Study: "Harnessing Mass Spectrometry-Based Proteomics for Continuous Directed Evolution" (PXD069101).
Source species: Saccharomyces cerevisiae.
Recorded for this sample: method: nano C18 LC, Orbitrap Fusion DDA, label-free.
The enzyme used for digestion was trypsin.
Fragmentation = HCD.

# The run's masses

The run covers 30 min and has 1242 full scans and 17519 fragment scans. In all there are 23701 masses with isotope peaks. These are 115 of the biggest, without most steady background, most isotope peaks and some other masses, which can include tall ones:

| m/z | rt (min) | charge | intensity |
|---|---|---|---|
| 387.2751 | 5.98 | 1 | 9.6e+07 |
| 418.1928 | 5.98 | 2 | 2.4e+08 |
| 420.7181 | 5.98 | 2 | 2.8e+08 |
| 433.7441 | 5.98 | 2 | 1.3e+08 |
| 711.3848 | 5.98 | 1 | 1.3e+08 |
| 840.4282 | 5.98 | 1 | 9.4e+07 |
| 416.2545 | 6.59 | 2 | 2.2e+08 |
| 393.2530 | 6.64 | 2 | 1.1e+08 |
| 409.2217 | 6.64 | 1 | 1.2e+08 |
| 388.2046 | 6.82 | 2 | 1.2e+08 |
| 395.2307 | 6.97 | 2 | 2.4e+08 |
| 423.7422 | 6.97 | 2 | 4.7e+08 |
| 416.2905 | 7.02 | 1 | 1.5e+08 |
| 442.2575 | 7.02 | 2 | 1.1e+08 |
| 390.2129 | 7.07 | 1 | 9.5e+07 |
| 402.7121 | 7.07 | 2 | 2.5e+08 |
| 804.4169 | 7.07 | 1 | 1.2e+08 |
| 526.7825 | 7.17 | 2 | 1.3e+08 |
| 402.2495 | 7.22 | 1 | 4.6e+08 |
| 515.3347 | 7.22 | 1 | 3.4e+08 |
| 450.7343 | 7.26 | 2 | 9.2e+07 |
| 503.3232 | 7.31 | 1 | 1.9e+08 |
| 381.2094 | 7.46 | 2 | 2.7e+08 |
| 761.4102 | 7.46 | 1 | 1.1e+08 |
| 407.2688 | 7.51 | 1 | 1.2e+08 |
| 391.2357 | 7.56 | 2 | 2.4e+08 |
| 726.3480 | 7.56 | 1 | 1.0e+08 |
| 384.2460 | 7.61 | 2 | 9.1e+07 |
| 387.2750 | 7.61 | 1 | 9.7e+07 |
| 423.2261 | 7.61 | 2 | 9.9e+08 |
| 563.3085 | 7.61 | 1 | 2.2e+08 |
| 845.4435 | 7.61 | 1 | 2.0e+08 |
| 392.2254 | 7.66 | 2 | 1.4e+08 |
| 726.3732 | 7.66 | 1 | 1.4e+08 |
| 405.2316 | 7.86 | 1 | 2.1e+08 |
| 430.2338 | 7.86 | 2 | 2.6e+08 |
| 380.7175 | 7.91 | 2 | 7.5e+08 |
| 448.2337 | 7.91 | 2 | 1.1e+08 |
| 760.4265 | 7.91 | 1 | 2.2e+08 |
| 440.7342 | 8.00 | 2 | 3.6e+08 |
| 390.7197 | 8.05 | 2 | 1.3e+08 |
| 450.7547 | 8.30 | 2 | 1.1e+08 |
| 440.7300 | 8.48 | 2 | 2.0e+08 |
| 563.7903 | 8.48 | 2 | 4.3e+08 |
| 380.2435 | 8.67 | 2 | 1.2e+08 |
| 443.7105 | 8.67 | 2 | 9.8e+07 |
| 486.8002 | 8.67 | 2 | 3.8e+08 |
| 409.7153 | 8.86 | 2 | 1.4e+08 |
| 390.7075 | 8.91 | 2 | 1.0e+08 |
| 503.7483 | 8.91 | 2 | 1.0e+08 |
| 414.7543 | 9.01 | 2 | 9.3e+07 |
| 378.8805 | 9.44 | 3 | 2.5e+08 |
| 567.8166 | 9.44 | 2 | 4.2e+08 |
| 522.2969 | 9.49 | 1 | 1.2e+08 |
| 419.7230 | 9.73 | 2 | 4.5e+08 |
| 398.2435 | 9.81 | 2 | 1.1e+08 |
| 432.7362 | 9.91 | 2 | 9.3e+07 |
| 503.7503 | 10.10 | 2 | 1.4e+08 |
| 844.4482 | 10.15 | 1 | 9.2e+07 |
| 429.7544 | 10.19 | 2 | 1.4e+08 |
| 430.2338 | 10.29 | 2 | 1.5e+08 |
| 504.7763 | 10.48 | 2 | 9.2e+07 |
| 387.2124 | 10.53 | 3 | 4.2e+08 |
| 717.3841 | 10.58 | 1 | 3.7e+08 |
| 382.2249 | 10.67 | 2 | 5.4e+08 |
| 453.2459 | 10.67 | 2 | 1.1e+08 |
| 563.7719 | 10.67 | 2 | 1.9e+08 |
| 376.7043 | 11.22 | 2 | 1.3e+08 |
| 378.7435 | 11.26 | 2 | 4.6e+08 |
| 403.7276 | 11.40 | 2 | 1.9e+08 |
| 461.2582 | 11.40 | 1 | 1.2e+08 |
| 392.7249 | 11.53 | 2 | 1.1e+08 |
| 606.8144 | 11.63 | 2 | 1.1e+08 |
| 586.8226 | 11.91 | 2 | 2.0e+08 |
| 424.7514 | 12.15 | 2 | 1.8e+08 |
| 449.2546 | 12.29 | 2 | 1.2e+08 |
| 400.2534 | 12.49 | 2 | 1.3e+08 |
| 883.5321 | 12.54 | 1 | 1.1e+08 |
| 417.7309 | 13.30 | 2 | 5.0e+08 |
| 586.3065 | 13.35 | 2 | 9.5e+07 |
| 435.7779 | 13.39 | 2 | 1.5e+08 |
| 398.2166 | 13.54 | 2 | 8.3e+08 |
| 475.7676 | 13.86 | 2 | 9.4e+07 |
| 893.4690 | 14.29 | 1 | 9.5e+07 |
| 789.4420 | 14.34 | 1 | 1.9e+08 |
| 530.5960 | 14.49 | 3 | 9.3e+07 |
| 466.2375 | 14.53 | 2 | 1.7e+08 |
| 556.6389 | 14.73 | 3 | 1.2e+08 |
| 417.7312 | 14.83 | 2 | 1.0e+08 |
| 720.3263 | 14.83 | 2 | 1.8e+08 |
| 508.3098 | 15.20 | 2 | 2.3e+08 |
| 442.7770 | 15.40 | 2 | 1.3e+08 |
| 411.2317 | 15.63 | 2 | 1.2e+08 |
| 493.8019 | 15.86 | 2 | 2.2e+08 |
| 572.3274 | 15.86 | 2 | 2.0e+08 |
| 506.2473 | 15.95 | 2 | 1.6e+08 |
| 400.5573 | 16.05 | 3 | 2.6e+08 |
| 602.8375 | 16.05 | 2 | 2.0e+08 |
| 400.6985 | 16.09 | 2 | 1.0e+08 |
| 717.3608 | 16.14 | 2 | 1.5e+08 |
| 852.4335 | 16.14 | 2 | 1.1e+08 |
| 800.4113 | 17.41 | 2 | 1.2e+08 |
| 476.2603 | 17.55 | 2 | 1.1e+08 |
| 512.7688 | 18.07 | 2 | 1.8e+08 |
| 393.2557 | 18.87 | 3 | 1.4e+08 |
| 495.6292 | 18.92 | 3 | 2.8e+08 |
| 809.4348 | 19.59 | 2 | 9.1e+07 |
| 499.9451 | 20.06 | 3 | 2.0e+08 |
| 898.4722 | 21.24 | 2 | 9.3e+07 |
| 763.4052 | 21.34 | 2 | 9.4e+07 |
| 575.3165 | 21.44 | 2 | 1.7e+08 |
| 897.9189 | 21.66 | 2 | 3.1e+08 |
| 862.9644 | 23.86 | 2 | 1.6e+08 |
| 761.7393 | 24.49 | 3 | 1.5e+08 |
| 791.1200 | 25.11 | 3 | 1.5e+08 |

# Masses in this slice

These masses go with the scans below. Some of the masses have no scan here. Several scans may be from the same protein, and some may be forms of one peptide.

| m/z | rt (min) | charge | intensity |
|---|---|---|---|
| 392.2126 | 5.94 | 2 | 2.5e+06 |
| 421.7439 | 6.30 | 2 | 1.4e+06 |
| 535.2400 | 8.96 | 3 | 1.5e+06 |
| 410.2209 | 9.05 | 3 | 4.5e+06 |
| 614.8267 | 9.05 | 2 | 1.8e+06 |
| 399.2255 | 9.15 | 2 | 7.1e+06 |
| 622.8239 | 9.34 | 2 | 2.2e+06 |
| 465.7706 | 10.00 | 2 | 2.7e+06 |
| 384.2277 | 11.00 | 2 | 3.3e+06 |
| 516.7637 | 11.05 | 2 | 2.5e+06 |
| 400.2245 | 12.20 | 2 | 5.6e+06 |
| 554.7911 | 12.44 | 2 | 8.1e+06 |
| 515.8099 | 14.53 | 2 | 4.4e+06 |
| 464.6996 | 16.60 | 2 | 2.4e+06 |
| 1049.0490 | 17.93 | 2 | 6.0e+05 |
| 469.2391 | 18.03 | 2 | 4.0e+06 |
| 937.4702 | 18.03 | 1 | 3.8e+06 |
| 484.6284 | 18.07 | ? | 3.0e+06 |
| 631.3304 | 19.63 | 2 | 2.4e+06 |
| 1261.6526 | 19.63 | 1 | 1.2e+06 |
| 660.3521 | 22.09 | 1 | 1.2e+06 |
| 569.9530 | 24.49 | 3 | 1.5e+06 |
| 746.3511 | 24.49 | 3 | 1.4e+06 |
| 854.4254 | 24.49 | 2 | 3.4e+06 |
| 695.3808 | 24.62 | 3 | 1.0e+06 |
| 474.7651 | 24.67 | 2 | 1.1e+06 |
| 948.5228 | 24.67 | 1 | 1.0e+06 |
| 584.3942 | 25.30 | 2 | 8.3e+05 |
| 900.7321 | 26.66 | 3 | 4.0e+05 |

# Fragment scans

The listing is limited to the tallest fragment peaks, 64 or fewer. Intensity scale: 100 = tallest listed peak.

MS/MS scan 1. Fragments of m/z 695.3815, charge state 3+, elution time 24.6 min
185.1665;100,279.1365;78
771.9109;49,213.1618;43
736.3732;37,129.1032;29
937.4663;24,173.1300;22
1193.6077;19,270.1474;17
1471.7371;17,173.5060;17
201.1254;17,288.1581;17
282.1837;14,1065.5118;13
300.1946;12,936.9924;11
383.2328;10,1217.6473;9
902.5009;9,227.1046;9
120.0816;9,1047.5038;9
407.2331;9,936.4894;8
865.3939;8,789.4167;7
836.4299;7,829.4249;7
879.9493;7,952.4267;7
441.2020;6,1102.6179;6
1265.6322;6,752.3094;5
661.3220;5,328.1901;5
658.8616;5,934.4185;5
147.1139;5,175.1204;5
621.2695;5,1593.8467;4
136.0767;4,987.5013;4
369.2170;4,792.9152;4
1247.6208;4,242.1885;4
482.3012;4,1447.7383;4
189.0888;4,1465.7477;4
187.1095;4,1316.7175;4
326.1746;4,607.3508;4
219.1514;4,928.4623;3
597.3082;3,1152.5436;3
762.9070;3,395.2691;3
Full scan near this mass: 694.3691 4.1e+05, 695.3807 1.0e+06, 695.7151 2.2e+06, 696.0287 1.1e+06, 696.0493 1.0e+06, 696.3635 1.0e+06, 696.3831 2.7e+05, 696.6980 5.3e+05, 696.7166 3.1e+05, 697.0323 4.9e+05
Peptide: IVSISIPEQHEMLSLKPY
Match confidence: 90%
Peak annotations: a2 = 185.1665, y2 = 279.1365, b2 = 213.1618, y12(2+) = 736.3732, SI-CO internal = 173.1300, SIS-H2O internal = 270.1474, y12 = 1471.7371, SI internal = 201.1254, SIS internal = 288.1581, b3-H2O = 282.1837, b3 = 300.1946, y16(2+) isotope = 936.9924, PE internal = 227.1046, y3 = 407.2331, y16(2+) = 936.4894, y14(2+) = 836.4299, PEQHEM internal = 752.3094, PEQHE internal = 621.2695, immonium Y = 136.0767, y13(2+) = 792.9152, LK internal = 242.1885, b5-H2O = 482.3012, VS internal = 187.1095, y5 = 607.3508, b4-H2O = 395.2691

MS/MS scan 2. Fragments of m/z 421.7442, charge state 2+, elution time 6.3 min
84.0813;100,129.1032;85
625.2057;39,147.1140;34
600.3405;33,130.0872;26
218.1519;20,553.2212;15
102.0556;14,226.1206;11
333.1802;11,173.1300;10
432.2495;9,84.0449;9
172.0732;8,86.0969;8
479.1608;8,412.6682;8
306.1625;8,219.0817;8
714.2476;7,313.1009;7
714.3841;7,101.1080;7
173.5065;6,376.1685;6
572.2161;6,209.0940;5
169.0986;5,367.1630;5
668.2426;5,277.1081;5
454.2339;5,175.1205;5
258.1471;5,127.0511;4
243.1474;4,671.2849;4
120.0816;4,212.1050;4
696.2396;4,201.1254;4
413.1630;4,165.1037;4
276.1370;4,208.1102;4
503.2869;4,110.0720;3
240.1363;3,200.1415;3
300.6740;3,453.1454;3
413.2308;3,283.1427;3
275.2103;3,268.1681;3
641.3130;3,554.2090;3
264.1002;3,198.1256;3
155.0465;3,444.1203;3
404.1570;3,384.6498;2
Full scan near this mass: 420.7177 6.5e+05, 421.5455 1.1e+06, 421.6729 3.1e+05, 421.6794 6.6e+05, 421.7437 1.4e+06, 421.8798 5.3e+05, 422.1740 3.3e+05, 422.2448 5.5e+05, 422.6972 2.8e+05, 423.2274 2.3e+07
Peptide: KNPAVGEK
Match confidence: 99%
Peak annotations: immonium K-NH3 = 84.0813, y1-H2O = 129.1032, y1 = 147.1140, y6 = 600.3405, y1-NH3 = 130.0872, immonium E = 102.0556, b2-NH3 = 226.1206, y3 = 333.1802, y4 = 432.2495, immonium E-H2O = 84.0449, y7 = 714.3841, a1 = 101.1080, PAVGE internal = 454.2339, y2-H2O = 258.1471, b2 = 243.1474, y5 = 503.2869, y6(2+) = 300.6740, prec-NH3(2+) = 413.2308, NPA internal = 283.1427, PAV internal = 268.1681

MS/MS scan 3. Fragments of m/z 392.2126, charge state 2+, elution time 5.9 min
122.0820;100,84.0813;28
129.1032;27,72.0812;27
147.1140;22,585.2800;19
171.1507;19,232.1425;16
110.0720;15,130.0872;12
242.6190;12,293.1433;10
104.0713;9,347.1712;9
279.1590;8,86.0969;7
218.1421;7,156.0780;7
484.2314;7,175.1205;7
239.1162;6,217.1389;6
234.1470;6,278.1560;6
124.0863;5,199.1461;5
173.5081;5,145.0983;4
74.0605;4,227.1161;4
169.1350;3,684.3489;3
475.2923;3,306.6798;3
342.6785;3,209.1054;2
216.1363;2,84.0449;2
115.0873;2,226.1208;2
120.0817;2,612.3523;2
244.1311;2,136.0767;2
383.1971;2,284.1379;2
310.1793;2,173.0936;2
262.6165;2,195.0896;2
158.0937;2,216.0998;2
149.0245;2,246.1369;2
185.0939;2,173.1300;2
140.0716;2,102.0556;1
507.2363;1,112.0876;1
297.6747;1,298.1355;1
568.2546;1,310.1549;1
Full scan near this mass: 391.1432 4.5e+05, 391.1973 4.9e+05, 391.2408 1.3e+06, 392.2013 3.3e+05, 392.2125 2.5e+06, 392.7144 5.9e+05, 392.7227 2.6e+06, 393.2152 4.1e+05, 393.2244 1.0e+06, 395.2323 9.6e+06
Peptide: VVTHDGR
Match confidence: 99%
Peak annotations: immonium V = 72.0812, y5 = 585.2800, a2 = 171.1507, y2 = 232.1425, immonium H = 110.0720, y4(2+) = 242.6190, y5(2+) = 293.1433, y3 = 347.1712, y4 = 484.2314, y1 = 175.1205, b2 = 199.1461, immonium T = 74.0605, y6 = 684.3489, y6(2+) = 342.6785, y5-H2O(2+) = 284.1379, y1-NH3 = 158.0937, immonium R-NH3 = 112.0876, y5-NH3 = 568.2546

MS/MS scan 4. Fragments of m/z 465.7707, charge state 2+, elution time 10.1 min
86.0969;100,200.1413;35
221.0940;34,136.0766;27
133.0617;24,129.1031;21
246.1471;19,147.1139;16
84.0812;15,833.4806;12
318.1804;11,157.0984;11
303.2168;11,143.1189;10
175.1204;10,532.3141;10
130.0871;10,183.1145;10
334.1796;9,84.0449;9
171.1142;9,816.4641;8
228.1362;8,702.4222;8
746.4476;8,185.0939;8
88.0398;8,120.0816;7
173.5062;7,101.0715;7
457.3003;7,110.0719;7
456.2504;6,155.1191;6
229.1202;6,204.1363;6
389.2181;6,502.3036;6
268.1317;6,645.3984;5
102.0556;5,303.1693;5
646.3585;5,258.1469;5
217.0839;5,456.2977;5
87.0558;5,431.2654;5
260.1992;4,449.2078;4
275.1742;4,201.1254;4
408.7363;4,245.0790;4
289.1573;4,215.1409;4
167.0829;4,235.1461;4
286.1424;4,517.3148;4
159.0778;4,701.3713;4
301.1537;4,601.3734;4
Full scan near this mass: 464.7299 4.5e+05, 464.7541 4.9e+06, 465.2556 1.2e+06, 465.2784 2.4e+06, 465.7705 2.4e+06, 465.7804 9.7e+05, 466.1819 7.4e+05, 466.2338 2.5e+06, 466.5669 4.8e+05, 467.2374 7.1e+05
Peptide: PSTLTINGK
Match confidence: 99%
Peak annotations: immonium L/I = 86.0969, y1-H2O = 129.1031, y1 = 147.1139, immonium K-NH3 = 84.0812, y8 = 833.4806, y3 = 318.1804, a2 = 157.0984, y5 = 532.3141, y1-NH3 = 130.0871, y7 = 746.4476, b2 = 185.0939, y2 = 204.1363, b3-H2O = 268.1317, y6 = 645.3984, a3 = 258.1469, immonium N = 87.0558, y4 = 431.2654, b2-H2O = 167.0829, b3 = 286.1424, y3-NH3 = 301.1537

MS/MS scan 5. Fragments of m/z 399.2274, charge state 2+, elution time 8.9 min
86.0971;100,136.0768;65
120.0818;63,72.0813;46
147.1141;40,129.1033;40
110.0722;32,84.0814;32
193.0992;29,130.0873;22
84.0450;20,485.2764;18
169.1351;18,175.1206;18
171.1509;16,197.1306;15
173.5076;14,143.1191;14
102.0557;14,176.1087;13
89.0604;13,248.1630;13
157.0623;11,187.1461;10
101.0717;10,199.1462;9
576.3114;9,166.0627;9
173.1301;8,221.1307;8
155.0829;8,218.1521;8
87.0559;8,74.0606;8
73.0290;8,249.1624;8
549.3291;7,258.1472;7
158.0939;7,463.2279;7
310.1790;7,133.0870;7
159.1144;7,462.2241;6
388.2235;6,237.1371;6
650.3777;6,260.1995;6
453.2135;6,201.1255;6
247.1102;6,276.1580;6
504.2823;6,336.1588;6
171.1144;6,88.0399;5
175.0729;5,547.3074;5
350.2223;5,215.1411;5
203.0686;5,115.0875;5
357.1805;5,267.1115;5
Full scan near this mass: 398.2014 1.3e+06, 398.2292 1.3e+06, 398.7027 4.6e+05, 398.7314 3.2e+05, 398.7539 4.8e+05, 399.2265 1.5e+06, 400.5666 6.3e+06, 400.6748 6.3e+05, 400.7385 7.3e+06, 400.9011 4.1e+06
Peptide: FTSTITK
Match confidence: 99%
Peak annotations: immonium L/I = 86.0971, immonium F = 120.0818, y1 = 147.1141, y1-H2O = 129.1033, immonium K-NH3 = 84.0814, y1-NH3 = 130.0873, y2 = 248.1630, a2 = 221.1307, immonium T = 74.0606, y5 = 549.3291, y6 = 650.3777, b3 = 336.1588

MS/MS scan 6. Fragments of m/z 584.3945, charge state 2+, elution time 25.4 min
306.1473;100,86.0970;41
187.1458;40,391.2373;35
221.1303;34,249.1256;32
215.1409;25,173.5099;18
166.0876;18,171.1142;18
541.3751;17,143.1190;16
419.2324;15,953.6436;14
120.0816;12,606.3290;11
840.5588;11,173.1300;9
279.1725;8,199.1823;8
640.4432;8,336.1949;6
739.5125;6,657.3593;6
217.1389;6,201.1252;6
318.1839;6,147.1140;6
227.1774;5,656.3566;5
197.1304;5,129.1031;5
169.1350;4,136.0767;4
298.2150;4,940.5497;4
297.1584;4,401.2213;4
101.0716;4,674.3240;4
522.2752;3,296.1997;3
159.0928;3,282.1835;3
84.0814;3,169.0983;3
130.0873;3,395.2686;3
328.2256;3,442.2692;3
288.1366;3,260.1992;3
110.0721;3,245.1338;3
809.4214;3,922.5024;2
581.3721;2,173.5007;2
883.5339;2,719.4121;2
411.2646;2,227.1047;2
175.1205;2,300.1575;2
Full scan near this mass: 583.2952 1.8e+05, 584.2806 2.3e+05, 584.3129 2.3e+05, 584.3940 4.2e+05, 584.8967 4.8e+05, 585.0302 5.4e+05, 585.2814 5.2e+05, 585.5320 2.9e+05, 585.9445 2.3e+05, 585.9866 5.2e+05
Peptide: TILTVVPALIK
Match confidence: 99%
Peak annotations: immonium L/I = 86.0970, a2 = 187.1458, b2 = 215.1409, y5 = 541.3751, y9 = 953.6436, y8 = 840.5588, y6 = 640.4432, y7 = 739.5125, y1 = 147.1140, b2-H2O = 197.1304, y1-H2O = 129.1031, ALI internal = 298.2150, VVP internal = 296.1997, PAL internal = 282.1835, immonium K-NH3 = 84.0814, y1-NH3 = 130.0873, PALI internal = 395.2686, b3 = 328.2256, y2 = 260.1992, b4-H2O = 411.2646

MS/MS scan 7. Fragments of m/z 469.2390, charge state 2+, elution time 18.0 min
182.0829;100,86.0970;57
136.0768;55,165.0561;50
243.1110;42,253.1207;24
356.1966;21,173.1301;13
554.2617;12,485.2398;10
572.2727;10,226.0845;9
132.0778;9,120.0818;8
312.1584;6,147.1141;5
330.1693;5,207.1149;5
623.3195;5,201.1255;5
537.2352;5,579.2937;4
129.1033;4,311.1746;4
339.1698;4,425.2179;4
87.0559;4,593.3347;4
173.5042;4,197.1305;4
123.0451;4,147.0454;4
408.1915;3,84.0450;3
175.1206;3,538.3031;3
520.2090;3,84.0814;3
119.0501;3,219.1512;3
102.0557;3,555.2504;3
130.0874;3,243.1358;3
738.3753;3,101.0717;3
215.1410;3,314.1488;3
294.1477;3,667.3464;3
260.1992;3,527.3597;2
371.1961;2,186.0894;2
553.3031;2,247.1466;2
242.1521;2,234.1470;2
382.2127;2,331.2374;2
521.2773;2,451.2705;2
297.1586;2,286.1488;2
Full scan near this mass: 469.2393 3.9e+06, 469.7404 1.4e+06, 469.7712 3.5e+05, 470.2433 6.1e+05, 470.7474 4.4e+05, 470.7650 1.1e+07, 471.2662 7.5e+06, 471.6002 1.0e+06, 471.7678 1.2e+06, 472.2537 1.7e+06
Peptide: NQLESIAY
Match confidence: 99%
Peak annotations: y1 = 182.0829, immonium L/I = 86.0970, immonium Y = 136.0768, b2 = 243.1110, y2 = 253.1207, b3 = 356.1966, SI-CO internal = 173.1301, b5-H2O = 554.2617, b4 = 485.2398, b5 = 572.2727, b2-NH3 = 226.0845, LES-H2O internal = 312.1584, LES internal = 330.1693, SI internal = 201.1255, b3-NH3 = 339.1698, a1 = 87.0559, immonium E-H2O = 84.0450, immonium E = 102.0557, b5-NH3 = 555.2504, LE internal = 243.1358, immonium Q = 101.0717, LE-CO internal = 215.1410, b6-H2O = 667.3464, QLE internal = 371.1961, QL internal = 242.1521

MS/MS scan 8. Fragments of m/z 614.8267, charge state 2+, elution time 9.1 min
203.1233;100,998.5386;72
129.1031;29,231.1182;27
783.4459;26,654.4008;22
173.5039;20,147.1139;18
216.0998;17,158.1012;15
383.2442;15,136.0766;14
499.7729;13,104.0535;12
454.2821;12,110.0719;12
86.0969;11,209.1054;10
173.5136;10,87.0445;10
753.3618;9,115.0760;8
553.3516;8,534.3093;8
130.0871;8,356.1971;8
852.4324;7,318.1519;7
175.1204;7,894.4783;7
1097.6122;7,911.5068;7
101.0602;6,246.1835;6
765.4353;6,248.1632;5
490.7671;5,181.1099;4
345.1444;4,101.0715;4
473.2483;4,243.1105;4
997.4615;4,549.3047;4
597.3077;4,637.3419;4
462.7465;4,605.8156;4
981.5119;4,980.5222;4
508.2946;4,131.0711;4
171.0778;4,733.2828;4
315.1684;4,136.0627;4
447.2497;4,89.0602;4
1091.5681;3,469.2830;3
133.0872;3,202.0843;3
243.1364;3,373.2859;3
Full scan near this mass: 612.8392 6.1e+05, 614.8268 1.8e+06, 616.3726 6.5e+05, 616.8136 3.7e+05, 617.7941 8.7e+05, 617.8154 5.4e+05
Peptide: MVSQETVAHVK
Match confidence: 99%
Peak annotations: a2 = 203.1233, y9 = 998.5386, y1-H2O = 129.1031, b2 = 231.1182, y7 = 783.4459, y6 = 654.4008, y1 = 147.1139, SQ internal = 216.0998, y3 = 383.2442, y9(2+) = 499.7729, immonium M = 104.0535, y4 = 454.2821, immonium H = 110.0719, AH internal = 209.1054, y5 = 553.3516, y1-NH3 = 130.0871, b3 = 318.1519, y8-NH3 = 894.4783, y10 = 1097.6122, y8 = 911.5068, y2 = 246.1835, y7-H2O = 765.4353, y9-H2O(2+) = 490.7671, AH-CO internal = 181.1099, SQE internal = 345.1444, immonium Q = 101.0715, y10(2+) = 549.3047, y9-NH3 = 981.5119, y9-H2O = 980.5222, VSQ internal = 315.1684, y8-H2O(2+) = 447.2497

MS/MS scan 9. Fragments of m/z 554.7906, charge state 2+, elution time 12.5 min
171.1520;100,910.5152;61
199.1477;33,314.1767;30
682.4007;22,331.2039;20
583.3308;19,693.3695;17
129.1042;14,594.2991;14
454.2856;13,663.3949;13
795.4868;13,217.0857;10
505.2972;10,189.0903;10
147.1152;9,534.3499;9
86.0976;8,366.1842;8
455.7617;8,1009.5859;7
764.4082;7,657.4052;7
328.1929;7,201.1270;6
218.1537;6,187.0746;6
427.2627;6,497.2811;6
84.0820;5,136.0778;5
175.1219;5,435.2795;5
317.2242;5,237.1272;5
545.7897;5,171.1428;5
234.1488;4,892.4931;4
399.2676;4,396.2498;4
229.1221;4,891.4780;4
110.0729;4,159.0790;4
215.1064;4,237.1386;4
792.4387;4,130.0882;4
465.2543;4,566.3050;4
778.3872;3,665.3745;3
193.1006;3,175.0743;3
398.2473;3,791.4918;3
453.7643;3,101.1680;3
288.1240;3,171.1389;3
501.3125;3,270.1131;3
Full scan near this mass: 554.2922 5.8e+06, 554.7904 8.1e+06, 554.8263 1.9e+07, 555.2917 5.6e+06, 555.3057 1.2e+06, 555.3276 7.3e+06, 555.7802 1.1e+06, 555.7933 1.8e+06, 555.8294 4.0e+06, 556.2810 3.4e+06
Peptide: DSDKEVLFR
Match confidence: 90%
Peak annotations: y5 = 663.3949, y4 = 534.3499, immonium L/I = 86.0976, y8(2+) = 497.2811, immonium K-NH3 = 84.0820, y1 = 175.1219, y3 = 435.2795, prec-H2O(2+) = 545.7897, y6(2+) = 396.2498, a2 = 175.0743, y6 = 791.4918, y7(2+) = 453.7643, b5(2+) = 288.1240

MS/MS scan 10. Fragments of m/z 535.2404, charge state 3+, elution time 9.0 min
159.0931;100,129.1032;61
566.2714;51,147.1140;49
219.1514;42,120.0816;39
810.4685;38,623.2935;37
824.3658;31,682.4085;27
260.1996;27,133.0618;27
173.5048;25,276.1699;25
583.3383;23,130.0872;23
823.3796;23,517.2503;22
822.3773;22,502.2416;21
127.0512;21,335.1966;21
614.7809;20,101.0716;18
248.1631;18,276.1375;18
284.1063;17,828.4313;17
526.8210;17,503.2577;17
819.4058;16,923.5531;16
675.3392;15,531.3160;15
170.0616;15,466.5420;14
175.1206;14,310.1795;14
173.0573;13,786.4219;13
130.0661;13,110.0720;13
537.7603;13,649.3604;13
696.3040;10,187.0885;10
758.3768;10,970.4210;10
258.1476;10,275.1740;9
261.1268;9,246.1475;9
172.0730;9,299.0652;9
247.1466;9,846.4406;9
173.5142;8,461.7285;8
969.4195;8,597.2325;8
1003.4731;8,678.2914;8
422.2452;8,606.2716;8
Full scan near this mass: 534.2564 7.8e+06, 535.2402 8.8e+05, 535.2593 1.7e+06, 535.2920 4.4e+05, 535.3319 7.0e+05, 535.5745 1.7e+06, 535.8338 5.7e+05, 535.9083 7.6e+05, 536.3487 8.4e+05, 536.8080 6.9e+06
Peptide: GDWNGAGC[+57.0215]HTNVSTK
Match confidence: 99%
Peak annotations: immonium W = 159.0931, y1-H2O = 129.1032, y11(2+) = 566.2714, y1 = 147.1140, y12(2+) = 623.2935, y1-NH3 = 130.0872, y9(2+) = 502.2416, y3 = 335.1966, y12-NH3(2+) = 614.7809, y2 = 248.1631, b2 = 173.0573, y7 = 786.4219, immonium H = 110.0720, y10(2+) = 537.7603, y6 = 649.3604, y9 = 1003.4731

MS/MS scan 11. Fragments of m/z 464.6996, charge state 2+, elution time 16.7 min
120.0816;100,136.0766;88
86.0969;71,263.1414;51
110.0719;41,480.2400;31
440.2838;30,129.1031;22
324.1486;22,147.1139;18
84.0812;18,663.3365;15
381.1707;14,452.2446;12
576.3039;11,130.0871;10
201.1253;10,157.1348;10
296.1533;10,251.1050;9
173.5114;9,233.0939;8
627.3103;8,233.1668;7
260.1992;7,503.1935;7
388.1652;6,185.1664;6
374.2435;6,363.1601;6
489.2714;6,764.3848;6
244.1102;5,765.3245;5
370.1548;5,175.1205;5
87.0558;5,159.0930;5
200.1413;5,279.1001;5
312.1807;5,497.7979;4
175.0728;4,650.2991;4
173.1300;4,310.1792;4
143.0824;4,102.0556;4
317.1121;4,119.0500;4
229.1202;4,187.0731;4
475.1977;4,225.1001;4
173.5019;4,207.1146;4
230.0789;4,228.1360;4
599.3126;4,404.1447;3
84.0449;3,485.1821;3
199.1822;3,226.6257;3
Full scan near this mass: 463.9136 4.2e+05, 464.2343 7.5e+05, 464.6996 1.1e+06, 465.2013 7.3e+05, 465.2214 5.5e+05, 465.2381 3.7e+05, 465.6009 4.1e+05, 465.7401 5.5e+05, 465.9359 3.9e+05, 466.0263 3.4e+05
Peptide: unknown

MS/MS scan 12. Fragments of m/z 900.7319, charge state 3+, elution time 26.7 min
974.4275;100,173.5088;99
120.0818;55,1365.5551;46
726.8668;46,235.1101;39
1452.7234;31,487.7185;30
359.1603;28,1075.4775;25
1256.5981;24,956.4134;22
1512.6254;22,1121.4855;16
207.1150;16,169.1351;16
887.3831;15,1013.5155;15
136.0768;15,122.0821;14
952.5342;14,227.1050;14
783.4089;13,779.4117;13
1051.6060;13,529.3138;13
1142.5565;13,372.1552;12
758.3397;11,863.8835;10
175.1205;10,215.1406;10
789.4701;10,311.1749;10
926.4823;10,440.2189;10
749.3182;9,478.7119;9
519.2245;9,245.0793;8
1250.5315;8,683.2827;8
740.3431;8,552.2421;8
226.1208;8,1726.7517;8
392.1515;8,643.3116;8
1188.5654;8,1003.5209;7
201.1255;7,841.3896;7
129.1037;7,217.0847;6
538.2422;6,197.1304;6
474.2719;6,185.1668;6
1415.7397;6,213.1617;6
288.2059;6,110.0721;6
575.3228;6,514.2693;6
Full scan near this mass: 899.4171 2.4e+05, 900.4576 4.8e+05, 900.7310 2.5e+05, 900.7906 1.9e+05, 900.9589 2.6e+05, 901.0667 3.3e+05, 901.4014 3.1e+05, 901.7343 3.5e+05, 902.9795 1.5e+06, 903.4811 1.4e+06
Peptide: DRLEEDESFEDFLTPQTEFHTD
Match confidence: 99%
Peak annotations: y8 = 974.4275, immonium F = 120.0818, b11 = 1365.5551, SF internal = 235.1101, y8(2+) = 487.7185, QTE internal = 359.1603, y9 = 1075.4775, b8-H2O = 956.4134, b12 = 1512.6254, b9 = 1121.4855, SF-CO internal = 207.1150, b7 = 887.3831, y3 = 372.1552, b6 = 758.3397, b14(2+) = 863.8835, LT internal = 215.1406, y6 = 749.3182, y8-H2O(2+) = 478.7119, y4 = 519.2245, ED internal = 245.0793, b10 = 1250.5315, b11(2+) = 683.2827, PQTEFH internal = 740.3431, b9-H2O(2+) = 552.2421, PQ internal = 226.1208, b14 = 1726.7517, FED internal = 392.1515, b5 = 643.3116, y10 = 1188.5654, y2-H2O = 217.0847, y9(2+) = 538.2422, LT-H2O internal = 197.1304, immonium H = 110.0721, b4 = 514.2693

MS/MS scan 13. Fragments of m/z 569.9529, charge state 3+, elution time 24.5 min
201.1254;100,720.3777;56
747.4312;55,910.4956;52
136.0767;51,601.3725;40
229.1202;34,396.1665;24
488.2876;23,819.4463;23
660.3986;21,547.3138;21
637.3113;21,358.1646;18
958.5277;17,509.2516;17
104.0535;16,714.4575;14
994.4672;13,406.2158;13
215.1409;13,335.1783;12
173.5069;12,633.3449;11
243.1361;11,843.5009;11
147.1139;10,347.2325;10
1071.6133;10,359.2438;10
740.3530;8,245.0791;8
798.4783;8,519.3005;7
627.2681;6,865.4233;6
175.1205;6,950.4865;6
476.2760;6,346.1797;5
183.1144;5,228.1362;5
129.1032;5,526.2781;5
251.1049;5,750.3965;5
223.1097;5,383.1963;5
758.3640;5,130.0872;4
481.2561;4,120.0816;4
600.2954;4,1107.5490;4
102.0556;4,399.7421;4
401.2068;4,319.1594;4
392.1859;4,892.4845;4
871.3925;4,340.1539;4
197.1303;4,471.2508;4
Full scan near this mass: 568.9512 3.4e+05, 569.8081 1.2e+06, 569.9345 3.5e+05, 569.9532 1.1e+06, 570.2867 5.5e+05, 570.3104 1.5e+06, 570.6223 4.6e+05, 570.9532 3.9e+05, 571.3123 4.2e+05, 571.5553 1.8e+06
Peptide: IEDIEGTMVSNLAGMK
Match confidence: 99%
Peak annotations: y7 = 720.3777, y8 = 819.4463, b3 = 358.1646, immonium M = 104.0535, y4 = 406.2158, a2 = 215.1409, y3 = 335.1783, y6 = 633.3449, b2 = 243.1361, y1 = 147.1139, b7-H2O = 740.3530, y5 = 519.3005, y9 = 950.4865, y1-H2O = 129.1032, y10(2+) = 526.2781, b7 = 758.3640, y1-NH3 = 130.0872, b5 = 600.2954, immonium E = 102.0556, IEGT internal = 401.2068, b8-H2O = 871.3925, b3-H2O = 340.1539, b4 = 471.2508
Probably mixed in: DLYSLAESIK, charge 2, m/z 569.81; its peaks: b2 = 229.1202, y3 = 347.2325, b3 = 392.1859, y4 = 476.2760, y5 = 547.3138, y6 = 660.3986, y7 = 747.4312, y8 = 910.4956

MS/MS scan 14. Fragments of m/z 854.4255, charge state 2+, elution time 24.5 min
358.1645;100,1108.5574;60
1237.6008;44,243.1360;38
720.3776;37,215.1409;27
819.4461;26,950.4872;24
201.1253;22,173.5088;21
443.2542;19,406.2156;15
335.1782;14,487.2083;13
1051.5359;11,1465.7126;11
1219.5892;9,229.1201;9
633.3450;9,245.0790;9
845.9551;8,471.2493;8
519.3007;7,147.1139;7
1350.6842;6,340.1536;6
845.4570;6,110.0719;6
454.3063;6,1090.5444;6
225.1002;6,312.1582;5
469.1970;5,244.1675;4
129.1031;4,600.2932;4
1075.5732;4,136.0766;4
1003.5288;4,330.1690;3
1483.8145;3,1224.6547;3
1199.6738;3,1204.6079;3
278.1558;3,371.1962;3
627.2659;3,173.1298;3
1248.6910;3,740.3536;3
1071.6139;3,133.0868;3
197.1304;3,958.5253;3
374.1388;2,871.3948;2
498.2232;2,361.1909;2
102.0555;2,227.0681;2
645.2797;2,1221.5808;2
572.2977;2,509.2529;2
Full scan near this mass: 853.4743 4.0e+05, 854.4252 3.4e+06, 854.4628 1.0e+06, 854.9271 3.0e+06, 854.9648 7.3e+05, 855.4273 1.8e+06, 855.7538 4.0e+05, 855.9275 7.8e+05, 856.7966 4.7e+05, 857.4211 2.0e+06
The same neutral mass as scan 13, at another charge and at about the same time. Shared peaks include scan 13's y1, y3, y4, y5, y6, y7, y8 and y9.
Peptide: IEDIEGTMVSNLAGMK
Match confidence: 99%
Peak annotations: b3 = 358.1645, y11 = 1108.5574, y12 = 1237.6008, b2 = 243.1360, y7 = 720.3776, a2 = 215.1409, y8 = 819.4461, y9 = 950.4872, DI-CO internal = 201.1253, a4 = 443.2542, y4 = 406.2156, y3 = 335.1782, EDIE internal = 487.2083, y10 = 1051.5359, y14 = 1465.7126, y12-H2O = 1219.5892, DI internal = 229.1201, y6 = 633.3450, ED internal = 245.0790, b4 = 471.2493, y5 = 519.3007, y1 = 147.1139, y13 = 1350.6842, b3-H2O = 340.1536, y11-H2O = 1090.5444, y1-H2O = 129.1031, b5 = 600.2932, a3 = 330.1690, y2 = 278.1558, b7-H2O = 740.3536, b8-H2O = 871.3948, immonium E = 102.0555, ED-H2O internal = 227.0681, a5 = 572.2977

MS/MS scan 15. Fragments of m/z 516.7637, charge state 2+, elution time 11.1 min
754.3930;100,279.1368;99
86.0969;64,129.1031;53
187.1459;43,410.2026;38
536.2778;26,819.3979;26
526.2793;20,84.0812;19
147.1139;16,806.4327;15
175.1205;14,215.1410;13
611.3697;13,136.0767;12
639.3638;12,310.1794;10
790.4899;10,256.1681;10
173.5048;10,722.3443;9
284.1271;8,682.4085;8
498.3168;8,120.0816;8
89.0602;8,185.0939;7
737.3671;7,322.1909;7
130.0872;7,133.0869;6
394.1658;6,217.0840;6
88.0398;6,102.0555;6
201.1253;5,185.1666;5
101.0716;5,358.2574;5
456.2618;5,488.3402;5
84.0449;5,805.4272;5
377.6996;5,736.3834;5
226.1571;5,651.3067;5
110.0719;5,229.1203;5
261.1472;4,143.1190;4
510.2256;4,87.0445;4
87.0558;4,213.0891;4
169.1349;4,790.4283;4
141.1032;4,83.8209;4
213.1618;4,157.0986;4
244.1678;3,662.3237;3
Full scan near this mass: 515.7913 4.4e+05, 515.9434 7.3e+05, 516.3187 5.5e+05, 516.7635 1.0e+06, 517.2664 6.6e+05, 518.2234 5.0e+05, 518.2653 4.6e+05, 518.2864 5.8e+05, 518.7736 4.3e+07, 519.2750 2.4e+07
Peptide: no reliable match

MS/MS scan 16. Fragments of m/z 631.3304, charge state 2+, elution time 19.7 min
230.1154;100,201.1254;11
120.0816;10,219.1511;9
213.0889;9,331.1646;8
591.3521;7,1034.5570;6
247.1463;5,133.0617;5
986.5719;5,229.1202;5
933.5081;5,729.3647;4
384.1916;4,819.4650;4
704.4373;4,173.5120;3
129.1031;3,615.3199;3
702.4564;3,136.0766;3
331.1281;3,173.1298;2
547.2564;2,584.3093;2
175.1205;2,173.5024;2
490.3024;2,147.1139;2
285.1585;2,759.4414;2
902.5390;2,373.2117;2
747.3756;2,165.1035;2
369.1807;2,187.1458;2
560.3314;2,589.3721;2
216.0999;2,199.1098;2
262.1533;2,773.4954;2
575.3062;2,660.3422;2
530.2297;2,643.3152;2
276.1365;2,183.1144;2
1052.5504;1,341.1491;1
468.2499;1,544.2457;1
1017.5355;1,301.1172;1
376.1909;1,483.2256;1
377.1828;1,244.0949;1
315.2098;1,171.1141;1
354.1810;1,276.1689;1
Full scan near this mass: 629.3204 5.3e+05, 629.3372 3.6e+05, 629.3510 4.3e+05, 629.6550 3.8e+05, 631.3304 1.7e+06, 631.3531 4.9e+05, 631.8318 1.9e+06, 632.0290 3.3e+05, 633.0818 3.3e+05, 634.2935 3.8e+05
Peptide: FVENGISIATPN
Match confidence: 99%
Peak annotations: y2 = 230.1154, IS internal = 201.1254, immonium F = 120.0816, a2 = 219.1511, y2-NH3 = 213.0889, y3 = 331.1646, b2 = 247.1463, y1 = 133.0617, VE internal = 229.1202, b7-H2O = 729.3647, y4-H2O = 384.1916, IS-CO internal = 173.1298, b5 = 547.2564, y6-H2O = 584.3093, NGI internal = 285.1585, SIAT internal = 373.2117, b7 = 747.3756, EN-CO internal = 216.0999, TP internal = 199.1098, b6 = 660.3422, b5-NH3 = 530.2297, b6-NH3 = 643.3152, IS-H2O internal = 183.1144, ENG internal = 301.1172, b3 = 376.1909, EN internal = 244.0949, GI internal = 171.1141

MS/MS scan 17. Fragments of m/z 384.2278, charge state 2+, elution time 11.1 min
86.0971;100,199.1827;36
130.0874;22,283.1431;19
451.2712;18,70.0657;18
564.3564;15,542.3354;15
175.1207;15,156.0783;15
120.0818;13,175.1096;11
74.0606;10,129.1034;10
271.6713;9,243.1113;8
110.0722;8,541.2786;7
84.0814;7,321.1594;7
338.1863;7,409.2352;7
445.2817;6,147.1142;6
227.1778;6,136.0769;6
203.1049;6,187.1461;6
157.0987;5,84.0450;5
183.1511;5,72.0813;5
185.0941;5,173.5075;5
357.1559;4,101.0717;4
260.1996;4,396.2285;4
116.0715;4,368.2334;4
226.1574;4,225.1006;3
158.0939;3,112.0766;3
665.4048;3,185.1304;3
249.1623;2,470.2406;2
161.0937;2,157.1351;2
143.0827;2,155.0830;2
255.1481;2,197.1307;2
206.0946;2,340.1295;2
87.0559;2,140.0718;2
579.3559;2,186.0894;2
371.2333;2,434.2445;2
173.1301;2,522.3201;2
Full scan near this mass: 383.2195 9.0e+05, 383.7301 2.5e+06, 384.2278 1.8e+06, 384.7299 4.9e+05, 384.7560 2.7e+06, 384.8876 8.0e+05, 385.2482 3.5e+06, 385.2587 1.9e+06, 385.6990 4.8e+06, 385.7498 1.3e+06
Peptide: IIALNSH
Match confidence: 80%
Peak annotations: immonium L/I = 86.0971, a2 = 199.1827, y1 = 156.0783, y2 = 243.1113, immonium H = 110.0722, y5 = 541.2786, b2 = 227.1778, y3 = 357.1559, y2-H2O = 225.1006, y4 = 470.2406, y3-NH3 = 340.1295, immonium N = 87.0559

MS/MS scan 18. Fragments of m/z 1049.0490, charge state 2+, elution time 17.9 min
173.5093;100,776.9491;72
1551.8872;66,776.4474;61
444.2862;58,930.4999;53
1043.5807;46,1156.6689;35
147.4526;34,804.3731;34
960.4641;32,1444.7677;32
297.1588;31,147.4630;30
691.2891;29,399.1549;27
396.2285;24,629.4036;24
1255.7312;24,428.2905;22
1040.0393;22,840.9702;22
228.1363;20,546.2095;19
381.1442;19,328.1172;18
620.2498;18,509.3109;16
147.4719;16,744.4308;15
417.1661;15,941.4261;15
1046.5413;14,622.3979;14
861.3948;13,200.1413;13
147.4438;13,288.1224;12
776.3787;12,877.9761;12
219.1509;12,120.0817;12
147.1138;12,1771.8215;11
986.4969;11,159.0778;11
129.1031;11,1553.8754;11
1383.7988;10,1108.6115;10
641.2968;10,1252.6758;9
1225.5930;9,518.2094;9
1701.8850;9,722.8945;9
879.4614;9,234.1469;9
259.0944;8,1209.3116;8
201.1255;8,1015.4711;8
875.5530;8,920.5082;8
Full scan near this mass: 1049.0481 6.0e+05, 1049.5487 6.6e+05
Peptide: EESAEPAQVILGEDGKPLSK
Match confidence: 99%
Peak annotations: y15(2+) isotope = 776.9491, y15 = 1551.8872, y15(2+) = 776.4474, y4 = 444.2862, y9 = 930.4999, y10 = 1043.5807, y11 = 1156.6689, PAQ internal = 297.1588, b4-H2O = 399.1549, PAQV internal = 396.2285, y6 = 629.4036, y12 = 1255.7312, prec-H2O(2+) = 1040.0393, y16(2+) = 840.9702, QV internal = 228.1363, b5 = 546.2095, b3-H2O = 328.1172, PAQVI internal = 509.3109, y7 = 744.4308, b4 = 417.1661, b9 = 941.4261, PAQVIL internal = 622.3979, QV-CO internal = 200.1413, ESA internal = 288.1224, y1 = 147.1138, SA internal = 159.0778, y1-H2O = 129.1031, y13 = 1383.7988, y2 = 234.1469, b2 = 259.0944, LS internal = 201.1255

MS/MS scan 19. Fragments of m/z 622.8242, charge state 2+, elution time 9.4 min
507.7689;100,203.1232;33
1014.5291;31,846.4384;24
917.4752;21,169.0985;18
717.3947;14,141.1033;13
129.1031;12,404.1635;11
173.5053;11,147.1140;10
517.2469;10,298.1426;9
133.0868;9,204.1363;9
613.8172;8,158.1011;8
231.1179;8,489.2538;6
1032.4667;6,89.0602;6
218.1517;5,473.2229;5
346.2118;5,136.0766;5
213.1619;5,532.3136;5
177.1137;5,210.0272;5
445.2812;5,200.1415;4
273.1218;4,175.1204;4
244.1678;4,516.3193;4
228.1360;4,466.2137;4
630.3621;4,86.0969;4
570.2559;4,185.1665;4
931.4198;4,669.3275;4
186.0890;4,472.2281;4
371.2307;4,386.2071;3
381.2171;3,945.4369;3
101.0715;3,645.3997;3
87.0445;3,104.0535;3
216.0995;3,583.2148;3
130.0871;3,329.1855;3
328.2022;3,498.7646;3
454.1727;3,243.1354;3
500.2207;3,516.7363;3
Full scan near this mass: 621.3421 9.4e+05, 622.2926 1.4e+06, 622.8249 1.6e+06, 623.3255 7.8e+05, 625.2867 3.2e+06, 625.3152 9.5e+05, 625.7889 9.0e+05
Peptide: MVPAESNAVQAK
Match confidence: 99%
Peak annotations: y10(2+) = 507.7689, a2 = 203.1232, y10 = 1014.5291, y8 = 846.4384, y9 = 917.4752, PA internal = 169.0985, y7 = 717.3947, PA-CO internal = 141.1033, y1-H2O = 129.1031, y1 = 147.1140, PAE internal = 298.1426, prec-H2O(2+) = 613.8172, b2 = 231.1179, y2 = 218.1517, y3 = 346.2118, y4 = 445.2812, y2-H2O = 200.1415, SNA internal = 273.1218, y5 = 516.3193, VQ internal = 228.1360, y6 = 630.3621, PAESNA internal = 570.2559, NA internal = 186.0890, immonium Q = 101.0715, immonium M = 104.0535, y1-NH3 = 130.0871, y3-NH3 = 329.1855, y3-H2O = 328.2022, y10-H2O(2+) = 498.7646

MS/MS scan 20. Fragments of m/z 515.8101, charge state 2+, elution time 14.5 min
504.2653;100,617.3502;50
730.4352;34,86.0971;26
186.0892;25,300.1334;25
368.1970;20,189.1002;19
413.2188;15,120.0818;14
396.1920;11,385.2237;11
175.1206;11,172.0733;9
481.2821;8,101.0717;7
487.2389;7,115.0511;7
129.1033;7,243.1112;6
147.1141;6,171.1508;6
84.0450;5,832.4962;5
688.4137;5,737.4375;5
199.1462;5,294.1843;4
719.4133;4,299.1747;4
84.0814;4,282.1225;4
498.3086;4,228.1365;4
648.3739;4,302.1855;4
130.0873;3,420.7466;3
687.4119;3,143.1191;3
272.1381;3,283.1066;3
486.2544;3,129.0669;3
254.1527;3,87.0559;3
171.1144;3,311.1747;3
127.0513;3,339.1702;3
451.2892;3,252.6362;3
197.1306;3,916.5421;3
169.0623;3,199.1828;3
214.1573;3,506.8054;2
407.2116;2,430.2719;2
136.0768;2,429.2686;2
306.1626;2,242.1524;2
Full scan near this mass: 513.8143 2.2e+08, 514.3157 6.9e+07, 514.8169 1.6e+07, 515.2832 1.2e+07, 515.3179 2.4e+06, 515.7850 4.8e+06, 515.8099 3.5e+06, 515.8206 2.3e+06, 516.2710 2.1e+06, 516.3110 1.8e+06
Peptide: QVPVKANFK
Match confidence: 90%
Peak annotations: immonium F = 120.0818, a1 = 101.0717, y1-H2O = 129.1033, y1 = 147.1141, immonium Q-NH3 = 84.0450, b7 = 737.4375, y2 = 294.1843, b7-H2O = 719.4133, immonium K-NH3 = 84.0814, b2 = 228.1365, y1-NH3 = 130.0873, immonium N = 87.0559, prec-H2O(2+) = 506.8054

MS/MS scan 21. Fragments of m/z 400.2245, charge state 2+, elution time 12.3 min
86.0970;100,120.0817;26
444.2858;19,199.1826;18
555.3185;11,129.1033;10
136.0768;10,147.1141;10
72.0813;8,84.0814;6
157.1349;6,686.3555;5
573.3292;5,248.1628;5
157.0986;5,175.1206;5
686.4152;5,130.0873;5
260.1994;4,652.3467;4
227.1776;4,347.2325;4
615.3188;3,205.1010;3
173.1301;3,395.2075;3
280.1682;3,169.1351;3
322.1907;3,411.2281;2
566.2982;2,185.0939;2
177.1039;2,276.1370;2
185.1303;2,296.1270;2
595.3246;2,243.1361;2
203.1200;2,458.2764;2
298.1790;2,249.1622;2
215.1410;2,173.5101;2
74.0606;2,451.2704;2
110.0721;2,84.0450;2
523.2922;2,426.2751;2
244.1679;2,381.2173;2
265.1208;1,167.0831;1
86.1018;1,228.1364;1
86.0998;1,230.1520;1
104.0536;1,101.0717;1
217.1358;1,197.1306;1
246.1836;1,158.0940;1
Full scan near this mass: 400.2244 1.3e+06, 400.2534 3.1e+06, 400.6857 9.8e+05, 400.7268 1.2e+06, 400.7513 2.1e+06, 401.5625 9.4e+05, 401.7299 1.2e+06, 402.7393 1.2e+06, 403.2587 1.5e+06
Peptide: IAGFYTK
Match confidence: 60%
Peak annotations: immonium L/I = 86.0970, immonium F = 120.0817, y1-H2O = 129.1033, immonium Y = 136.0768, y1 = 147.1141, immonium K-NH3 = 84.0814, a2 = 157.1349, y6 = 686.3555, y2 = 248.1628, y1-NH3 = 130.0873, y5 = 615.3188, GF internal = 205.1010, y3 = 411.2281, GF-CO internal = 177.1039, AGF internal = 276.1370, b2 = 185.1303, immonium T = 74.0606, YT internal = 265.1208, y2-H2O = 230.1520

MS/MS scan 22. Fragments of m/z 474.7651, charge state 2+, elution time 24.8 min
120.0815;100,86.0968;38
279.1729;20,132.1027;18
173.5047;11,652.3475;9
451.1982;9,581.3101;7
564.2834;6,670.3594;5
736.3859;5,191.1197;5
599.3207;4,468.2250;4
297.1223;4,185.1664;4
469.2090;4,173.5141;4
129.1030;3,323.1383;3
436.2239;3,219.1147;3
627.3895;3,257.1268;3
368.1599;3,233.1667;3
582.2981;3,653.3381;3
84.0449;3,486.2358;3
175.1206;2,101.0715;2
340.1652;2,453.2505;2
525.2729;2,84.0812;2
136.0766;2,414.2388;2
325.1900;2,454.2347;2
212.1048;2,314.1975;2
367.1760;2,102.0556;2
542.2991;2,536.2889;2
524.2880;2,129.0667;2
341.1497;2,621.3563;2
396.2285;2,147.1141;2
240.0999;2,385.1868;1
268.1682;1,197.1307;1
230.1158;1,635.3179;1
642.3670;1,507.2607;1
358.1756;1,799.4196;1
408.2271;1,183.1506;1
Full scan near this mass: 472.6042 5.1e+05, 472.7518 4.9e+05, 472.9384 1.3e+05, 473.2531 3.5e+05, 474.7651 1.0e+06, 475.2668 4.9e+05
Peptide: QQGATLAFL
Match confidence: 99%
Peak annotations: immonium F = 120.0815, immonium L/I = 86.0968, y2 = 279.1729, y1 = 132.1027, b7-H2O = 652.3475, b6-H2O = 581.3101, b7 = 670.3594, AF-CO internal = 191.1197, b6 = 599.3207, b5-H2O = 468.2250, b3-NH3 = 297.1223, b5-NH3 = 469.2090, AF internal = 219.1147, b2 = 257.1268, b4-NH3 = 368.1599, b6-NH3 = 582.2981, b7-NH3 = 653.3381, immonium Q-NH3 = 84.0449, b5 = 486.2358, a1 = 101.0715, GAT-H2O internal = 212.1048, b4-H2O = 367.1760, GA internal = 129.0667, b2-NH3 = 240.0999, b4 = 385.1868, GAT internal = 230.1158, a7 = 642.3670, QGAT internal = 358.1756, b8-H2O = 799.4196

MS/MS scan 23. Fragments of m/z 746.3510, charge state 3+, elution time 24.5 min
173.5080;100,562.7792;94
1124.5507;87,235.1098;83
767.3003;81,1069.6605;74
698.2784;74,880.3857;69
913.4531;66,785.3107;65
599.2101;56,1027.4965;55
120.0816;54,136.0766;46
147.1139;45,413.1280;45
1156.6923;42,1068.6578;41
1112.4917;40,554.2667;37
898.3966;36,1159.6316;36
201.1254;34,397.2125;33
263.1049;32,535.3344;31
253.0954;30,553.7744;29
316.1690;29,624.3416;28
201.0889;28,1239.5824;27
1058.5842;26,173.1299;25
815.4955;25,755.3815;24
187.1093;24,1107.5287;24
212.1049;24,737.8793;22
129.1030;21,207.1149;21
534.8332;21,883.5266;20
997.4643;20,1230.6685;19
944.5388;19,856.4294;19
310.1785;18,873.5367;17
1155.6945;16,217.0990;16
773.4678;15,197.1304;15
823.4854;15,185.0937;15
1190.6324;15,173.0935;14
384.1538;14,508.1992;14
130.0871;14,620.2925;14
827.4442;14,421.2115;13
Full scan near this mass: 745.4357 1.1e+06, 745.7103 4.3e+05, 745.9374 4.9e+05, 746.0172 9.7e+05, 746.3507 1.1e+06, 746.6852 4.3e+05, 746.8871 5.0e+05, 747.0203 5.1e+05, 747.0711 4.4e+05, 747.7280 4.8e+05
Peptide: unknown

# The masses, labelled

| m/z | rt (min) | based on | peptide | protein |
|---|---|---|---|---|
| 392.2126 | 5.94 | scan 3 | VVTHDGR | RPS4B |
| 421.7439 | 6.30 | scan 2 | KNPAVGEK | GUS1 |
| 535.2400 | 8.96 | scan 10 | GDWNGAGC[+57.0215]HTNVSTK | GLN1 |
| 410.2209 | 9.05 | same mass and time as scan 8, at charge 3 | MVSQETVAHVK | GRX2 |
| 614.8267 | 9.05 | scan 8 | MVSQETVAHVK | GRX2 |
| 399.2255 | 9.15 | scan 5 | FTSTITK | RPN3 |
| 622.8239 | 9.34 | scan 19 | MVPAESNAVQAK | GET4 |
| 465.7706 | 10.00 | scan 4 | PSTLTINGK | GUS1 |
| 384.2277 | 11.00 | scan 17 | IIALNSH (uncertain) | NOP1, if the peptide is right |
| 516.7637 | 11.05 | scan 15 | unlabelled | - |
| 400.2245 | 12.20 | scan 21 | IAGFYTK (uncertain) | HOM6, if the peptide is right |
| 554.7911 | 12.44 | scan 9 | DSDKEVLFR | DPS1 |
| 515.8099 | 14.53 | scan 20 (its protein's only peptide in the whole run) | QVPVKANFK | ISC10 (rests on one peptide) |
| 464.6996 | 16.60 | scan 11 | unlabelled | - |
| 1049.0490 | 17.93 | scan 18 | EESAEPAQVILGEDGKPLSK | DPS1 |
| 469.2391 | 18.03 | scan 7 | NQLESIAY | SSA1 (or a close relative) |
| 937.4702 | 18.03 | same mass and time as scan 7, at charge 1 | NQLESIAY | SSA1 (or a close relative) |
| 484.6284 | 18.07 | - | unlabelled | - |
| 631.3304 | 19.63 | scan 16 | FVENGISIATPN | HOM6 |
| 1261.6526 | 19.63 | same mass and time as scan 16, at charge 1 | FVENGISIATPN | HOM6 |
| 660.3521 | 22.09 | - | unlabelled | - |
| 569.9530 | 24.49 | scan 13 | IEDIEGTMVSNLAGMK | YMR099C |
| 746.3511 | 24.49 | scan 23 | unlabelled | - |
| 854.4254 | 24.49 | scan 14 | IEDIEGTMVSNLAGMK | YMR099C |
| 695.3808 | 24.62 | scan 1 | IVSISIPEQHEMLSLKPY | ADH6 |
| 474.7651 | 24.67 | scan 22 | QQGATLAFL | DPS1 |
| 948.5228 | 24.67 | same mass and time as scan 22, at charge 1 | QQGATLAFL | DPS1 |
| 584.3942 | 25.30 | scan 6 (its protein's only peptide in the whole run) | TILTVVPALIK | UTP10 (rests on one peptide) |
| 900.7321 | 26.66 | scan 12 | DRLEEDESFEDFLTPQTEFHTD | GUS1 |

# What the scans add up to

- Scans 2, 4 and 12: 3 peptides of Glutamate--tRNA ligase, cytoplasmic (GUS1, P46655). These scans cover residues 2-10, 542-549 and 633-654 of its 708 residues.
- Scans 9, 18 and 22: 3 peptides of Aspartate--tRNA ligase, cytoplasmic (DPS1, P04802). These scans cover residues 12-31, 104-112 and 120-128 of its 557 residues.